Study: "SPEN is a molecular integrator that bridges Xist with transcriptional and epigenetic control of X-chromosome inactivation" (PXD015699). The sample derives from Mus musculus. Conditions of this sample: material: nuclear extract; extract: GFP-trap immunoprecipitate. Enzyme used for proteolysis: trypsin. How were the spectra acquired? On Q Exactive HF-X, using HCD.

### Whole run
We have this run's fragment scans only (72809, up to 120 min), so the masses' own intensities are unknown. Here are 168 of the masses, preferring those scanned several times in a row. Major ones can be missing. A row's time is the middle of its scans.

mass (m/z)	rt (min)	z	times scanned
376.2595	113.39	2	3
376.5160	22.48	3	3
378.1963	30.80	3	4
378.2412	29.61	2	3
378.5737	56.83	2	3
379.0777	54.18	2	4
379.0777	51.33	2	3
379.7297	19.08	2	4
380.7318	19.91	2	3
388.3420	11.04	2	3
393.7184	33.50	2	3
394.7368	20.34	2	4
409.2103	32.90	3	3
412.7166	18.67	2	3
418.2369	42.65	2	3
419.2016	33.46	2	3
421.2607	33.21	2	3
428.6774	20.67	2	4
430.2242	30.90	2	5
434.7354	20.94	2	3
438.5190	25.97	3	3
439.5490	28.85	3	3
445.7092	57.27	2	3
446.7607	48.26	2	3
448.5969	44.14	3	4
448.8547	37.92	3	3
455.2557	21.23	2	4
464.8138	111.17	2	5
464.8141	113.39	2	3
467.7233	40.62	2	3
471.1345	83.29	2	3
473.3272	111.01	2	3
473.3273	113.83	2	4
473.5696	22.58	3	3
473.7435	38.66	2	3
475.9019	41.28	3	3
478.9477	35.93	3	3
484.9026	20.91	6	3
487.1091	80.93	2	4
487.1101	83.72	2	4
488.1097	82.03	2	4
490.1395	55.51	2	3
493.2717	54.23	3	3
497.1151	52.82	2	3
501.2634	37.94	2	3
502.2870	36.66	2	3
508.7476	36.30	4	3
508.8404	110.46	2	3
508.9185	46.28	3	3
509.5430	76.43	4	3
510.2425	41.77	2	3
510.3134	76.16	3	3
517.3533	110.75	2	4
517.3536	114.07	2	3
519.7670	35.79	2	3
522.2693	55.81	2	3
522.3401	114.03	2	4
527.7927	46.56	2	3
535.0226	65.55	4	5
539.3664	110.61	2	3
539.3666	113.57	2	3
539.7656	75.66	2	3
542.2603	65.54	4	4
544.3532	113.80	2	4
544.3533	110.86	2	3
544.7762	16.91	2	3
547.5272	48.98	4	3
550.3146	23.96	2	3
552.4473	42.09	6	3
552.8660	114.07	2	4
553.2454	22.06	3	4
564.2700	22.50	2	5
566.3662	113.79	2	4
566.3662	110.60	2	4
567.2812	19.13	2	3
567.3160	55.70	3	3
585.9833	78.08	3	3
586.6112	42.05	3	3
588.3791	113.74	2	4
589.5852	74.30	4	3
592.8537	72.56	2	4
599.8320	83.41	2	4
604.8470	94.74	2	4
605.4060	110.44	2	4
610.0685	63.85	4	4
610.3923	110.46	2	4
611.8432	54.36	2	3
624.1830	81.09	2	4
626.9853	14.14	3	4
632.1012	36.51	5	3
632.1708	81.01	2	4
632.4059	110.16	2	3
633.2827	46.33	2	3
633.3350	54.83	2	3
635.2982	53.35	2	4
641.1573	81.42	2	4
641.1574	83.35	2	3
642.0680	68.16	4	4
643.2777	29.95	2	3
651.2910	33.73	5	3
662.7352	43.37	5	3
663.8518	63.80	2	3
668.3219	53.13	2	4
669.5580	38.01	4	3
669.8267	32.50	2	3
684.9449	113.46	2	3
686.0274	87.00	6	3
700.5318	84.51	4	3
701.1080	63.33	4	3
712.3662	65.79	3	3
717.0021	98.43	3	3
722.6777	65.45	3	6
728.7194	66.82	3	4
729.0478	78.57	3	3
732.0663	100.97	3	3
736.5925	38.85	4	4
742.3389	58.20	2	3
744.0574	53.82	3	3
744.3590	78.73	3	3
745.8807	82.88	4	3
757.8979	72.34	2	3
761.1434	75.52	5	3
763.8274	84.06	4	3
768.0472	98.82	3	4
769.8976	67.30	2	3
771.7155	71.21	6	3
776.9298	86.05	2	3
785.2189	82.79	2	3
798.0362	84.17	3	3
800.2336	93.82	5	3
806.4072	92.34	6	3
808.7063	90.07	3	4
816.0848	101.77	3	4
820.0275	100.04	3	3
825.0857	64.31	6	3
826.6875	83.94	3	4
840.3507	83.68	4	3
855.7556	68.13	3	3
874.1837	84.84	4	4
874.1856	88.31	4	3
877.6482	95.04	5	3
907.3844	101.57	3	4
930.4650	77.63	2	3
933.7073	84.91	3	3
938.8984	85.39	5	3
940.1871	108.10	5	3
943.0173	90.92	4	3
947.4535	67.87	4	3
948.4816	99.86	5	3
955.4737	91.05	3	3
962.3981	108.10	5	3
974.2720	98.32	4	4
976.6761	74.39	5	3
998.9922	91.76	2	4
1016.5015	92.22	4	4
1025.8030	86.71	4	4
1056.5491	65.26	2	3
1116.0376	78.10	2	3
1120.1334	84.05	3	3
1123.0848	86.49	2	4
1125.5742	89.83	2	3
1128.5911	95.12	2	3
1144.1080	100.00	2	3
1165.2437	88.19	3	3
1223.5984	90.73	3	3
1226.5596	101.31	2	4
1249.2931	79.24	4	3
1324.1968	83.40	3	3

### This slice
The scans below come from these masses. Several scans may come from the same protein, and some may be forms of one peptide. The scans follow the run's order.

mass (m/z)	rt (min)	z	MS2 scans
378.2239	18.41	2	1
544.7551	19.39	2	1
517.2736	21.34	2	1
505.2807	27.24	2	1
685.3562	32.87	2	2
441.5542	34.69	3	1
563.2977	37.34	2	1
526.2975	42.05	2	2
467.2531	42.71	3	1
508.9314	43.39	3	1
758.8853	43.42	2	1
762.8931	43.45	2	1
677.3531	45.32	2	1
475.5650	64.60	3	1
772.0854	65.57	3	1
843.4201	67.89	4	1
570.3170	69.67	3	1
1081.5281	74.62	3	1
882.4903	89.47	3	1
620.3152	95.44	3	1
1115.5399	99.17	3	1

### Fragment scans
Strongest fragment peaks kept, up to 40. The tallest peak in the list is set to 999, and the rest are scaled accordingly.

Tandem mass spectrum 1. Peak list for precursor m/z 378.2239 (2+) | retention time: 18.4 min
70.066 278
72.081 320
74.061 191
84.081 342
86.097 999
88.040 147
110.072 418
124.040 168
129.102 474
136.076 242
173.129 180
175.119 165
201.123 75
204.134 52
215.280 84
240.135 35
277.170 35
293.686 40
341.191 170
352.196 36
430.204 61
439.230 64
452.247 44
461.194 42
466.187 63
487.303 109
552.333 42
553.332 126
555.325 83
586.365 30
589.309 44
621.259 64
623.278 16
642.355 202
Fragment ions: y2 +GK = 204.134; y3 +H = 341.191; y5 +TI = 555.325; y6 +S = 642.355; b2 +LS = 201.123; y1-H2O = 129.102; a2 = 173.129; TIH internal = 352.196; STIH internal = 439.230; imm(T) = 74.061; imm(K-NH3) = 84.081; imm(L/I) = 86.097; imm(H) = 110.072
Matches:
1) LSTIHGK (90%)
Source protein: Dedicator of cytokinesis protein 7 (Dock7, Q8R1A4)

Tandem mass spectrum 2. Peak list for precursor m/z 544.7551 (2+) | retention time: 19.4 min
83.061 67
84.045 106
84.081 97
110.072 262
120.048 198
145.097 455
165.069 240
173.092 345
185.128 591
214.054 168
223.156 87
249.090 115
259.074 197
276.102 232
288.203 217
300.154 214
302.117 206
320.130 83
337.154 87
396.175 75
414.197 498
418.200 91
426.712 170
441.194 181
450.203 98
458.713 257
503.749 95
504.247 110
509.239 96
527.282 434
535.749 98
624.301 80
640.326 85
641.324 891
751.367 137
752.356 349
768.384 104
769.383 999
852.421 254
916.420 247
Fragment ions: y1 +R[Label:13C(6)15N(4)] = 185.128; y2 +D = 300.154; y3 +N = 414.197; y4 +L = 527.282; y5 +N = 641.324; y6 +Q = 769.383; y7 +M[Oxidation] = 916.420; y7^2 = 458.713; y8^2 +T = 509.239; b2 +AT = 173.092; b3 +M[Oxidation] = 320.130; y5-NH3 = 624.301; y6-H2O = 751.367; y6-NH3 = 752.356; y7-CH4SO = 852.421; y7-CH4SO^2 = 426.712; y7-NH3^2 = 450.203; b3-H2O = 302.117; a2 = 145.097; precursor-H2O^2 = 535.749; TM[Oxidation] internal = 249.090; M[Oxidation]Q internal = 276.102; imm(Q-NH3) = 84.045
Matches:
1) ATM[Oxidation]QNLNDR[Label:13C(6)15N(4)] (99%)
Source protein: Keratin, type I cytoskeletal 17 (Krt17, Q9QWL7) (or a close relative), a common contaminant

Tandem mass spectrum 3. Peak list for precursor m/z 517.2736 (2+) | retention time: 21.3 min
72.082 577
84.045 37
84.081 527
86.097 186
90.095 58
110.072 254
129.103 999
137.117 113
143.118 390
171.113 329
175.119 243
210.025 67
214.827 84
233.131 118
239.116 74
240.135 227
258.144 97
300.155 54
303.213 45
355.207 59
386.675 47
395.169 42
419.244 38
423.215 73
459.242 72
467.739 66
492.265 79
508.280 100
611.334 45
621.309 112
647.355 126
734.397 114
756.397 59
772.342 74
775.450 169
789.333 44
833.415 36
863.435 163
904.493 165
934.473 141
Fragment ions: y3 +AEK[Label:13C(6)15N(2)] = 355.207; y4 +H = 492.265; y5 +E = 621.309; y6 +I = 734.397; y7 +E = 863.435; y8 +A = 934.473; y8^2 = 467.739; b2 +VA = 171.113; b3 +E = 300.155; y1-H2O = 137.117; y7-H2O^2 = 423.215; a2 = 143.118; imm(V) = 72.082; imm(E-H2O) = 84.045; imm(L/I) = 86.097; imm(H) = 110.072
Matches:
1) VAEIEHAEK[Label:13C(6)15N(2)] (99%)
Source protein: T-complex protein 1 subunit beta (Cct2, P80314)

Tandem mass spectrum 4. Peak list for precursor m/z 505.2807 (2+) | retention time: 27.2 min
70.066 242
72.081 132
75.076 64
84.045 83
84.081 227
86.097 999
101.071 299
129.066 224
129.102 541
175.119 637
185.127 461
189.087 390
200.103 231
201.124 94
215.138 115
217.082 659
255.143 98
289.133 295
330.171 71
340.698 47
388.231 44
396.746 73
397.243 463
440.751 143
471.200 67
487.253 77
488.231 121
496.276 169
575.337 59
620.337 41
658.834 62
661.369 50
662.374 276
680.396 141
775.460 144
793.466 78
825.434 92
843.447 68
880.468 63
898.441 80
Fragment ions: y1 +R[Label:13C(6)15N(4)] = 185.127; y5 = 680.396; y5^2 = 340.698; y6^2 +I = 397.243; b2 +SE = 217.082; b7 = 825.434; a2 = 189.087; precursor-H2O^2 = 496.276; IS internal = 201.124; imm(E-H2O) = 84.045; imm(L/I) = 86.097
Matches:
1) SEISELR[Label:13C(6)15N(4)]R[Label:13C(6)15N(4)] (30%)
Source protein: Keratin, type I cytoskeletal 17 (Krt17, Q9QWL7) (or a close relative), a common contaminant, if the peptide is right

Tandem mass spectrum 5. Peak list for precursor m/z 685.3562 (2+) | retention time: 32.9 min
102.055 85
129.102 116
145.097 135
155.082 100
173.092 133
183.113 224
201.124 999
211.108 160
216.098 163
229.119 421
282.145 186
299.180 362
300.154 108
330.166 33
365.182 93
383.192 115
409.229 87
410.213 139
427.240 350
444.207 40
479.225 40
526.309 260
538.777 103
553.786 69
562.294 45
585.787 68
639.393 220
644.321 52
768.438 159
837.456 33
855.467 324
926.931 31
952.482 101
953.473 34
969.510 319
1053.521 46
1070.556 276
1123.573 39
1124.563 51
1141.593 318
Fragment ions: y3 +SGK[Label:13C(6)15N(2)] = 299.180; y4 +Q = 427.240; y5 +V = 526.309; y6 +L = 639.393; y7 +E = 768.438; y8 +S = 855.467; y9 +N = 969.510; y10 +T = 1070.556; y11 +A = 1141.593; b2 +EV = 229.119; b3 +A = 300.154; y4-H2O = 409.229; y4-NH3 = 410.213; y8-H2O = 837.456; y9-NH3 = 952.482; y11-NH3 = 1124.563; y11-H2O^2 = 562.294; b2-H2O = 211.108; b3-H2O = 282.145; b4-H2O = 383.192; b10-H2O = 1053.521; a1 = 102.055; a2 = 201.124; AT-CO internal = 145.097; AT-H2O internal = 155.082; AT internal = 173.092; TN internal = 216.098; SEL internal = 330.166; NSEL internal = 444.207
Matches:
1) EVATNSELVQSGK[Label:13C(6)15N(2)] (99%)
Source protein: Keratin, type I cytoskeletal 17 (Krt17, Q9QWL7) (or a close relative), a common contaminant

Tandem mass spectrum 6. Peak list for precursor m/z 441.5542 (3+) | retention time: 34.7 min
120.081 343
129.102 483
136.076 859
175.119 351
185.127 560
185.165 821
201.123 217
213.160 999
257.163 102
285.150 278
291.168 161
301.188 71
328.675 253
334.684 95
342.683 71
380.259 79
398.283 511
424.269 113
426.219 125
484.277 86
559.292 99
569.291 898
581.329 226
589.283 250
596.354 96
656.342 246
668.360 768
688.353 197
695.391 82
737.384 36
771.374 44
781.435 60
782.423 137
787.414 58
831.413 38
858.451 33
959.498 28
Fragment ions: y1 +R = 175.119; y3 +HN = 426.219; y4 +Y = 589.283; y5 +V = 688.353; y6 +V = 787.414; y7 +A = 858.451; y8 +T = 959.498; imm(Y) = 136.076
Matches:
1) EAYTAVVYHNR (99%)
Source protein: Dedicator of cytokinesis protein 7 (Dock7, Q8R1A4)

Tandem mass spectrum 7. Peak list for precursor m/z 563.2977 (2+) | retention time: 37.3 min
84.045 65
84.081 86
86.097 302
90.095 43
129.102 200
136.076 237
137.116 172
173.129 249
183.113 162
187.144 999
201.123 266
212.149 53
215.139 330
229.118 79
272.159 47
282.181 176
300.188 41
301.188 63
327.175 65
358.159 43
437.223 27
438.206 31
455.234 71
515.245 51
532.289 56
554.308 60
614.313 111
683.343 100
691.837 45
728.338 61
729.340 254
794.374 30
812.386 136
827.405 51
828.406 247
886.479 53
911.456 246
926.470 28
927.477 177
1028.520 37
Fragment ions: y2 +GK[Label:13C(6)15N(2)] = 212.149; y3 +D = 327.175; y4 +Q = 455.234; y5 +V = 554.308; y6 +E = 683.343; y7 +E = 812.386; y8 +V = 911.456; b2 +TI = 215.139; y1-H2O = 137.116; y4-H2O = 437.223; y4-NH3 = 438.206; y7-H2O = 794.374; a2 = 187.144; VE-CO internal = 201.123; VE internal = 229.118; VEE internal = 358.159; imm(E-H2O) = 84.045; imm(L/I) = 86.097
Matches:
1) TIVEEVQDGK[Label:13C(6)15N(2)] (99%)
Source protein: Keratin, type I cytoskeletal 17 (Krt17, Q9QWL7) (or a close relative), a common contaminant

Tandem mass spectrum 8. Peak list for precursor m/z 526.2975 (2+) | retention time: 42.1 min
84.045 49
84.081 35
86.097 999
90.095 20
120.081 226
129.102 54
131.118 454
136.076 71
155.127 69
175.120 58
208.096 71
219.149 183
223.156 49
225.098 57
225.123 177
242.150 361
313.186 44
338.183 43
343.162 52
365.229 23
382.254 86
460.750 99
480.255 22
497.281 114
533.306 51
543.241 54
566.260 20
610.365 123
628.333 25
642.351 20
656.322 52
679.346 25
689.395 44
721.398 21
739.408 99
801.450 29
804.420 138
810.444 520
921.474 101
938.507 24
Fragment ions: y1 +K[Label:13C(6)15N(2)] = 155.127; y3 +NI = 382.254; y4 +D = 497.281; y5 +I = 610.365; y6 +E = 739.408; y7 +A = 810.444; y8 +Q = 938.507; b2 +LQ = 242.150; b3 +A = 313.186; y3-NH3 = 365.229; y4-NH3 = 480.255; y6-H2O = 721.398; y8-NH3 = 921.474; y8-H2O^2 = 460.750; b2-NH3 = 225.123; IDN internal = 343.162; imm(E-H2O) = 84.045; imm(L/I) = 86.097
Matches:
1) LQAEIDNIK[Label:13C(6)15N(2)] (99%)

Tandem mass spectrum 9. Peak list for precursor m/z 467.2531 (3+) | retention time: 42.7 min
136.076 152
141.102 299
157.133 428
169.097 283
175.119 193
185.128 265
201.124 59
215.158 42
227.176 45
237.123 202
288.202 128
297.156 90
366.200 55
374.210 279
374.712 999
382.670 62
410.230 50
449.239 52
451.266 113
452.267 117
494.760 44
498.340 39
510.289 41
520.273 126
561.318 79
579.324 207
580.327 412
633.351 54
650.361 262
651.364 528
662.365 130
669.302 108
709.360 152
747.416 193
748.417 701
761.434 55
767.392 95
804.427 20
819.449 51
Fragment ions: y1 +R[Label:13C(6)15N(4)] = 185.128; y3 +TY = 449.239; y4 +A = 520.273; y5 +I = 633.351; b4 = 510.289; b6 +QE = 767.392; imm(Y) = 136.076
Matches:
1) TR[Label:13C(6)15N(4)]LEQEIATYR[Label:13C(6)15N(4)] (75%)
Source protein: Keratin, type I cytoskeletal 17 (Krt17, Q9QWL7) (or a close relative), a common contaminant, if the peptide is right

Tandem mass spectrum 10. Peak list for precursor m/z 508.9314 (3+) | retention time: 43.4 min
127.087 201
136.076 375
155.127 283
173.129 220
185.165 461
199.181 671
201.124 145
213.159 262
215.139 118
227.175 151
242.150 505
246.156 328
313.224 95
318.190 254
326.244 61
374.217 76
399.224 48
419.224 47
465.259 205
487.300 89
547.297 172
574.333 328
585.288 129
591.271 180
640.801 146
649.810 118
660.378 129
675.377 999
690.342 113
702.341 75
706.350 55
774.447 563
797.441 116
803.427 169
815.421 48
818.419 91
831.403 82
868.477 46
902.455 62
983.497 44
Fragment ions: y1 +K[Label:13C(6)15N(2)] = 155.127; y2 +Y = 318.190; y4 +TQ = 547.297; y5 +L = 660.378; y6 +H = 797.441; y6^2 = 399.224; y7 +A = 868.477; y8 +D = 983.497; y10^2 +GE = 585.288; y11^2 +E = 649.810; y12^2 +L = 706.350; b2 +LL = 227.175; y11-H2O^2 = 640.801; a2 = 199.181; imm(Y) = 136.076
Matches:
1) LLEGEDAHLTQYK[Label:13C(6)15N(2)] (99%)
Source protein: Keratin, type I cytoskeletal 17 (Krt17, Q9QWL7) (or a close relative), a common contaminant

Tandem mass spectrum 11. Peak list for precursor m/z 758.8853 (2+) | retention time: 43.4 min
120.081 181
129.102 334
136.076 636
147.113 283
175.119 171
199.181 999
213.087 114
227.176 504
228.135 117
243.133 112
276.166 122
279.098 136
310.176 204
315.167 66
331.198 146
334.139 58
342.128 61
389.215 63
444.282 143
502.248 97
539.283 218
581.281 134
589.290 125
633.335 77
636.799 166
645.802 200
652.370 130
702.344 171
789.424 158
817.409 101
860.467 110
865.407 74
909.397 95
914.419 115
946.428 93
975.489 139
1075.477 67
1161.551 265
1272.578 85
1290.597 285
Relative to scan 10, the neutral mass is about 8.02 Da lighter. Shared peaks include scan 10's b2. Shifted by that mass: scan 10's y1 to 147.113, y2 to 310.176, y4 to 539.283, y5 to 652.370, y6 to 789.424.
Fragment ions: y1 +K = 147.113; y2 +Y = 310.176; y4 +TQ = 539.283; y5 +L = 652.370; y6 +H = 789.424; y7 +A = 860.467; y8 +D = 975.489; y10 +GE = 1161.551; y10^2 = 581.281; y11 +E = 1290.597; y11^2 = 645.802; y12^2 +L = 702.344; b2 +LL = 227.176; b8 = 865.407; y1-H2O = 129.102; y11-H2O = 1272.578; y11-H2O^2 = 636.799; a2 = 199.181; LE internal = 243.133; imm(Y) = 136.076
Matches:
1) LLEGEDAHLTQYK (99%)
Source protein: Keratin, type I cytoskeletal 17 (Krt17, Q9QWL7) (or a close relative), a common contaminant

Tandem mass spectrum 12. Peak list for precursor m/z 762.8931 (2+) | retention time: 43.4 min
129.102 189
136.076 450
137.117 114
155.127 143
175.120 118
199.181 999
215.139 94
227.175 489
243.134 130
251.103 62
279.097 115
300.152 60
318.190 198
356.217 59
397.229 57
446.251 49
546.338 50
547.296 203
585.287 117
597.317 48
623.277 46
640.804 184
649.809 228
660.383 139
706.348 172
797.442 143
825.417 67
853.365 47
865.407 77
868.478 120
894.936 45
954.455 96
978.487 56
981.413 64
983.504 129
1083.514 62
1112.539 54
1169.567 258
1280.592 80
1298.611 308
Same neutral mass as scan 10, in a different charge state and at about the same time. Shared peaks include that scan's y4, y5, y6, y7, y8, y10^2, y11^2 and y12^2.
Fragment ions: y1 +K[Label:13C(6)15N(2)] = 155.127; y2 +Y = 318.190; y3 +Q = 446.251; y4 +T = 547.296; y5 +L = 660.383; y6 +H = 797.442; y7 +A = 868.478; y8 +D = 983.504; y9 +E = 1112.539; y10 +G = 1169.567; y10^2 = 585.287; y11 +E = 1298.611; y11^2 = 649.809; y12^2 +L = 706.348; b2 +LL = 227.175; b3 +E = 356.217; b8 = 865.407; b9 +L = 978.487; y1-H2O = 137.117; y11-H2O = 1280.592; y11-H2O^2 = 640.804; a2 = 199.181; LT internal = 215.139; LE internal = 243.134; imm(Y) = 136.076
Matches:
1) LLEGEDAHLTQYK[Label:13C(6)15N(2)] (99%)
Source protein: Keratin, type I cytoskeletal 17 (Krt17, Q9QWL7) (or a close relative), a common contaminant

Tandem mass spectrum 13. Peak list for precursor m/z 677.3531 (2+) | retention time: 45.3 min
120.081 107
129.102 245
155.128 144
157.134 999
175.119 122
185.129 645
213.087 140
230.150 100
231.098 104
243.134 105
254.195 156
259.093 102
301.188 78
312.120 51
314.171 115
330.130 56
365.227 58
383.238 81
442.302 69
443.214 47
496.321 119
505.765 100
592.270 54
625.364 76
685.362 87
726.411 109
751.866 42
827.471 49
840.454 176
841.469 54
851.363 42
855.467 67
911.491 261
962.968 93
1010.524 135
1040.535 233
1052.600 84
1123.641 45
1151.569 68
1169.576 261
Fragment ions: y1 +K[Label:13C(6)15N(2)] = 155.128; y2 +V = 254.195; y3 +E = 383.238; y4 +L = 496.321; y5 +E = 625.364; y6 +T = 726.411; y7 +N = 840.454; y8 +A = 911.491; y9 +E = 1040.535; y10 +E = 1169.576; b2 +AL = 185.129; b3 +E = 314.171; b4 +E = 443.214; y3-H2O = 365.227; y10-H2O = 1151.569; a2 = 157.134; TE-H2O internal = 213.087; TE internal = 231.098; LE internal = 243.134; EE internal = 259.093; EEA-H2O internal = 312.120; EEA internal = 330.130
Matches:
1) ALEEANTELEVK[Label:13C(6)15N(2)] (99%)
Source protein: Keratin, type I cytoskeletal 17 (Krt17, Q9QWL7) (or a close relative), a common contaminant

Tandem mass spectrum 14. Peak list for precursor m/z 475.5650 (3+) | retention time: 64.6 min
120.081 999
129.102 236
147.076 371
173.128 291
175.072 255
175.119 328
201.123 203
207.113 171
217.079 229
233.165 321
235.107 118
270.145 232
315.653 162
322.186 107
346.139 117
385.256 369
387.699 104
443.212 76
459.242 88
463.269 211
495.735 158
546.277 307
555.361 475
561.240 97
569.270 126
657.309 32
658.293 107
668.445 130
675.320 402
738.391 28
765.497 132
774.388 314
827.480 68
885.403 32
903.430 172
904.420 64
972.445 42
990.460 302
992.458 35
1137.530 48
Fragment ions: y1 +R = 175.119; y2 +F = 322.186; y3 +H = 459.242; y4 +S = 546.277; y5 +E = 675.320; y6 +V = 774.388; y6^2 = 387.699; y7 +E = 903.430; y8 +S = 990.460; y8^2 = 495.735; y9 +F = 1137.530; y9^2 = 569.270; b2 +SS = 175.072; y5-H2O = 657.309; y5-NH3 = 658.293; y7-H2O^2 = 443.212; y8-H2O = 972.445; b3-H2O = 270.145; a2 = 147.076; SL-CO internal = 173.128; SL internal = 201.123; FS-CO internal = 207.113; SE internal = 217.079; FS internal = 235.107; imm(F) = 120.081
Matches:
1) SSLFSEVESHFR (99%)
Source protein: Zinc finger protein 280D (Znf280d, Q68FE8)

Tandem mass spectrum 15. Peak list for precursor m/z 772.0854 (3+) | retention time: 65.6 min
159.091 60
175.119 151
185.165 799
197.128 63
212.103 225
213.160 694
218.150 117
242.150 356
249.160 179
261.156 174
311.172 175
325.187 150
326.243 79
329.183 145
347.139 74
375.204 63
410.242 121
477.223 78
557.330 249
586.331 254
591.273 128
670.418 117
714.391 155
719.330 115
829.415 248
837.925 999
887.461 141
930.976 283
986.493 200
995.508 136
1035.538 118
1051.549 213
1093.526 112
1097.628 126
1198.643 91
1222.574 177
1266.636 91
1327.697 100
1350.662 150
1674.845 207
Fragment ions: y2 +NK = 261.156; y5 +NSE = 591.273; y6 +Q = 719.330; y9 +NFL = 1093.526; y10 +E = 1222.574; y11 +K = 1350.662; y14 +PNI = 1674.845; y14^2 = 837.925; y15^2 +V = 887.461; y16^2 +S = 930.976; y18^2 +LQ = 1051.549; b2 +LV = 213.160; b3 +L = 326.243; y14-NH3^2 = 829.415; y17-NH3^2 = 986.493; a2 = 185.165; VP internal = 197.128; PN internal = 212.103; LQ internal = 242.150; VPN internal = 311.172; PNI internal = 325.187; LQS internal = 329.183; NFL internal = 375.204
Matches:
1) LVLQSVPNIKENFLQNSENK (99%)
Source protein: Homeobox protein SIX4 (Six4, Q61321)

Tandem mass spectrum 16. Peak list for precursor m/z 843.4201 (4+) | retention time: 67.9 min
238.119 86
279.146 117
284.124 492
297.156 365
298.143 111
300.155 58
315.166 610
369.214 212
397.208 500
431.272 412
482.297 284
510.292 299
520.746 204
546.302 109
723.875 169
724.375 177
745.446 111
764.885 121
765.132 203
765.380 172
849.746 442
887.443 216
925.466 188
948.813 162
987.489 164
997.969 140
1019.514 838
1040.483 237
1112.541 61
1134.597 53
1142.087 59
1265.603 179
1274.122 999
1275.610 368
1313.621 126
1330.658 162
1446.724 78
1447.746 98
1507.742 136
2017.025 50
Fragment ions: y3 +QRK = 431.272; y4 +D = 546.302; y8 = 1040.483; y8^2 = 520.746; y16^2 = 997.969; y21^2 = 1274.122; y21^3 = 849.746; y22^2 +L = 1330.658; y22^3 = 887.443; y24^3 +AL = 948.813; y26^3 +PD = 1019.514; y26^4 = 764.885; b3 +NSL = 315.166; y21-NH3^2 = 1265.603; b3-H2O = 297.156; b3-NH3 = 298.143; PDA internal = 284.124; DAL internal = 300.155; LPDA internal = 397.208; PDALL internal = 510.292; y26^4 13C = 765.132; y26^4 13C2 = 765.380
Matches:
1) NSLPDALLPNLLDRTPNEEIDHQNDDQRK (90%)
Source protein: Dedicator of cytokinesis protein 7 (Dock7, Q8R1A4)

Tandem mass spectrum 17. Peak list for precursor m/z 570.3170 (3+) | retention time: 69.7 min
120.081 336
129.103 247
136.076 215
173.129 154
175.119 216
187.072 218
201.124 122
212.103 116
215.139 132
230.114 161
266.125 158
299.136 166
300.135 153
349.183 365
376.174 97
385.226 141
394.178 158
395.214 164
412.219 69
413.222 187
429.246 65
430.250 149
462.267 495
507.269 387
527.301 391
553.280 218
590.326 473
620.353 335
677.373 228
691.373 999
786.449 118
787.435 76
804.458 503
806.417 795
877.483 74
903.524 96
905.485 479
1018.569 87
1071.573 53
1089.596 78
Fragment ions: y1 +R = 175.119; y3 +SS = 349.183; y4 +L = 462.267; y5 +Q = 590.326; y6 +T = 691.373; y7 +L = 804.458; y8 +V = 903.524; y10 +GE = 1089.596; y14^2 = 786.449; b2 +HQ = 266.125; b4 +QL = 507.269; b5 +L = 620.353; b6 +G = 677.373; b7 +E = 806.417; b8 +V = 905.485; b9 +L = 1018.569; y7-NH3 = 787.435; y10-H2O = 1071.573; b3-H2O = 376.174; LS-CO internal = 173.129; GE internal = 187.072; LS internal = 201.124; TQ-H2O internal = 212.103; LT internal = 215.139; TQ internal = 230.114
Matches:
1) HQQLLGEVLTQLSSR (99%)
Source protein: Cullin-1 (Cul1, Q9WTX6)

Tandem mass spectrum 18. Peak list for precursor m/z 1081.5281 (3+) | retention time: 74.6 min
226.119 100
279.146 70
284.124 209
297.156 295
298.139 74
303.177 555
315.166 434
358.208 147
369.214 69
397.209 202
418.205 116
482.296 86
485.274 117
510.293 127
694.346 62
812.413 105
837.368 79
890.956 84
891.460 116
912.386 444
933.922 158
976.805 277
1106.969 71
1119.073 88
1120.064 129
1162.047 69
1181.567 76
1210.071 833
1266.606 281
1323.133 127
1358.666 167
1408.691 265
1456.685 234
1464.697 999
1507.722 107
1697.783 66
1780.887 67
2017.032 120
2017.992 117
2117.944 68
Against scan 16, the neutral mass is about 128.09 Da lighter. Recurring here: that scan's b3. Moved by the same mass, divided by the ion's charge: scan 16's y3 to 303.177 (y2 here), y4 to 418.205 (y3 here), y8 to 912.386 (y7 here), y16^2 to 933.922 (y15^2 here), y21^2 to 1210.071 (y20^2 here).
Fragment ions: y2 +QR = 303.177; y3 +D = 418.205; y7 = 912.386; y15^2 = 933.922; y20^2 = 1210.071; y21^2 +L = 1266.606; y22^2 +L = 1323.133; y23^2 +A = 1358.666; y25^2 +PD = 1464.697; y25^3 = 976.805; b3 +NSL = 315.166; b3-H2O = 297.156; b3-NH3 = 298.139; b7-NH3 = 694.346; PDA internal = 284.124; LPDA internal = 397.209; PDALL internal = 510.293
Matches:
1) NSLPDALLPNLLDRTPNEEIDHQNDDQR (90%)
Source protein: Dedicator of cytokinesis protein 7 (Dock7, Q8R1A4)

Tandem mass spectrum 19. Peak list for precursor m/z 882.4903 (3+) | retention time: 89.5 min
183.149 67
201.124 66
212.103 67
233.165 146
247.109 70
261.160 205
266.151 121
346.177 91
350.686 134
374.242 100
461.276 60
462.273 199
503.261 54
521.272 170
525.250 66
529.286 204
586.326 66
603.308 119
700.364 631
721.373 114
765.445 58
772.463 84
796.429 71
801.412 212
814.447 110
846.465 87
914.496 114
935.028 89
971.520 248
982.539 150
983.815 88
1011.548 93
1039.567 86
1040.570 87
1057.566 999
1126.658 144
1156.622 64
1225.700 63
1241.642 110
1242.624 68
Fragment ions: y9 = 846.465; y11 +PN = 1057.566; y11^2 = 529.286; y12 +V = 1156.622; b2 +LF = 261.160; b3 +L = 374.242; b4 +S = 461.276; b7 +PLT = 772.463; b11 = 1126.658; b12 +V = 1225.700; y11-H2O = 1039.567; a2 = 233.165; y11-H2O 13C = 1040.570
Matches:
1) LFLSPLTPSAVVYTVPNSGQTVGAVK (90%)
Source protein: Homeobox protein SIX4 (Six4, Q61321)

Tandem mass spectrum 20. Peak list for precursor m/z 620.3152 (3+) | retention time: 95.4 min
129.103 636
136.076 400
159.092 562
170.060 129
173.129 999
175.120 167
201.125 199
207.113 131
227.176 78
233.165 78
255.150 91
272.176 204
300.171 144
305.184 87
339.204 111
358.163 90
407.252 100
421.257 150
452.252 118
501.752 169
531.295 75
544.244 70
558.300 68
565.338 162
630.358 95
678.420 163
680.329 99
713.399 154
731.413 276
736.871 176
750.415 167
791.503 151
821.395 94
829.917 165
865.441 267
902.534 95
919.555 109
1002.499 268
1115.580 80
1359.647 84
Fragment ions: y1 +R = 175.120; y3 +VF = 421.257; y6 +LTD = 750.415; y7 +D = 865.441; y8 +H = 1002.499; y8^2 = 501.752; y9 +I = 1115.580; y9^2 = 558.300; y11 +ED = 1359.647; y11^2 = 680.329; y12^2 +L = 736.871; y13^2 +W = 829.917; b2 +SI = 201.125; y13-NH3^2 = 821.395; a2 = 173.129; IW-CO internal = 272.176; IW internal = 300.171; LED internal = 358.163; WLED internal = 544.244; imm(W) = 159.092
Matches:
1) SIWLEDIHDLTDVFR (99%)
Source protein: Nuclear exosome regulator NRDE2 (Nrde2, Q80XC6)

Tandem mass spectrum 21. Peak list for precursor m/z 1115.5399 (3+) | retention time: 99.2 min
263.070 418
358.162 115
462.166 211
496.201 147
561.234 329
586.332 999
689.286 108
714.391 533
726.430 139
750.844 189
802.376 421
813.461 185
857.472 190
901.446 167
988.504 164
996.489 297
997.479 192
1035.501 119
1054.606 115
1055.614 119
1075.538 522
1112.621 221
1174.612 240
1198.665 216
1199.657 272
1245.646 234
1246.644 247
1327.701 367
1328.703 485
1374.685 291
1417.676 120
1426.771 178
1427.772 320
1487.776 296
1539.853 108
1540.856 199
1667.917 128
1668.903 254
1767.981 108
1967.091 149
Fragment ions: y6 = 726.430; y7 +M = 857.472; y8 +M = 988.504; y9 +S = 1075.538; y10 +V = 1174.612; y11 +A = 1245.646; y12 +E = 1374.685; y13 +L = 1487.776; y23^2 = 1246.644; y28^3 = 996.489; b3 +LED = 358.162; PGPED internal = 496.201
Matches:
1) LEDPGPEDSTSSQSLTNVLEAVSMMHTSLLR (90%)
Source protein: Nuclear exosome regulator NRDE2 (Nrde2, Q80XC6)

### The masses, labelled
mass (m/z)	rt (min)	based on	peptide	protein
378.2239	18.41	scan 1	LSTIHGK	Dock7
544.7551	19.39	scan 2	ATM[Oxidation]QNLNDR[Label:13C(6)15N(4)]	Krt17 (or a close relative), a contaminant
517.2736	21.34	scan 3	VAEIEHAEK[Label:13C(6)15N(2)]	Cct2
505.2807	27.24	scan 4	SEISELR[Label:13C(6)15N(4)]R[Label:13C(6)15N(4)] (only a guess)	Krt17 (or a close relative), a contaminant, if the peptide is right
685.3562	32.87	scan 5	EVATNSELVQSGK[Label:13C(6)15N(2)]	Krt17 (or a close relative), a contaminant
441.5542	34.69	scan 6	EAYTAVVYHNR	Dock7
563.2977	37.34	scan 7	TIVEEVQDGK[Label:13C(6)15N(2)]	Krt17 (or a close relative), a contaminant
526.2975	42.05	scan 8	LQAEIDNIK[Label:13C(6)15N(2)]	-
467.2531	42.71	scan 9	TR[Label:13C(6)15N(4)]LEQEIATYR[Label:13C(6)15N(4)] (uncertain)	Krt17 (or a close relative), a contaminant, if the peptide is right
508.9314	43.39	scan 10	LLEGEDAHLTQYK[Label:13C(6)15N(2)]	Krt17 (or a close relative), a contaminant
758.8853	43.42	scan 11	LLEGEDAHLTQYK	Krt17 (or a close relative), a contaminant
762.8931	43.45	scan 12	LLEGEDAHLTQYK[Label:13C(6)15N(2)]	Krt17 (or a close relative), a contaminant
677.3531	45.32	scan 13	ALEEANTELEVK[Label:13C(6)15N(2)]	Krt17 (or a close relative), a contaminant
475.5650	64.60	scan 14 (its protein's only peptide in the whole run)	SSLFSEVESHFR	Znf280d (rests on one peptide)
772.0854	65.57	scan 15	LVLQSVPNIKENFLQNSENK	Six4
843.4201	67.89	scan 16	NSLPDALLPNLLDRTPNEEIDHQNDDQRK	Dock7
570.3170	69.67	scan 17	HQQLLGEVLTQLSSR	Cul1
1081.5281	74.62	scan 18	NSLPDALLPNLLDRTPNEEIDHQNDDQR	Dock7
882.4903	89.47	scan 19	LFLSPLTPSAVVYTVPNSGQTVGAVK	Six4
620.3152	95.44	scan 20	SIWLEDIHDLTDVFR	Nrde2
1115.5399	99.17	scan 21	LEDPGPEDSTSSQSLTNVLEAVSMMHTSLLR	Nrde2

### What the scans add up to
- Scans 1, 6, 16 and 18: 4 peptides of Dedicator of cytokinesis protein 7 (Dock7, Q8R1A4). These scans cover residues 200-228, 614-624 and 1804-1810 of its 2130 residues.
- Scans 2, 5, 7, 10, 11, 12 and 13: 5 peptides of Keratin, type I cytoskeletal 17 (Krt17, Q9QWL7), a common contaminant. These scans cover residues 86-94, 104-115, 285-297, 387-399 and 411-420 of its 433 residues. 4 of the peptides could also come from a close relative. Scans 4 and 9 may belong here too.
- Scans 15 and 19: 2 peptides of Homeobox protein SIX4 (Six4, Q61321). These scans cover residues 537-562 and 707-726 of its 775 residues.
- Scans 20 and 21: 2 peptides of Nuclear exosome regulator NRDE2 (Nrde2, Q80XC6). These scans cover residues 158-172 and 948-978 of its 1172 residues.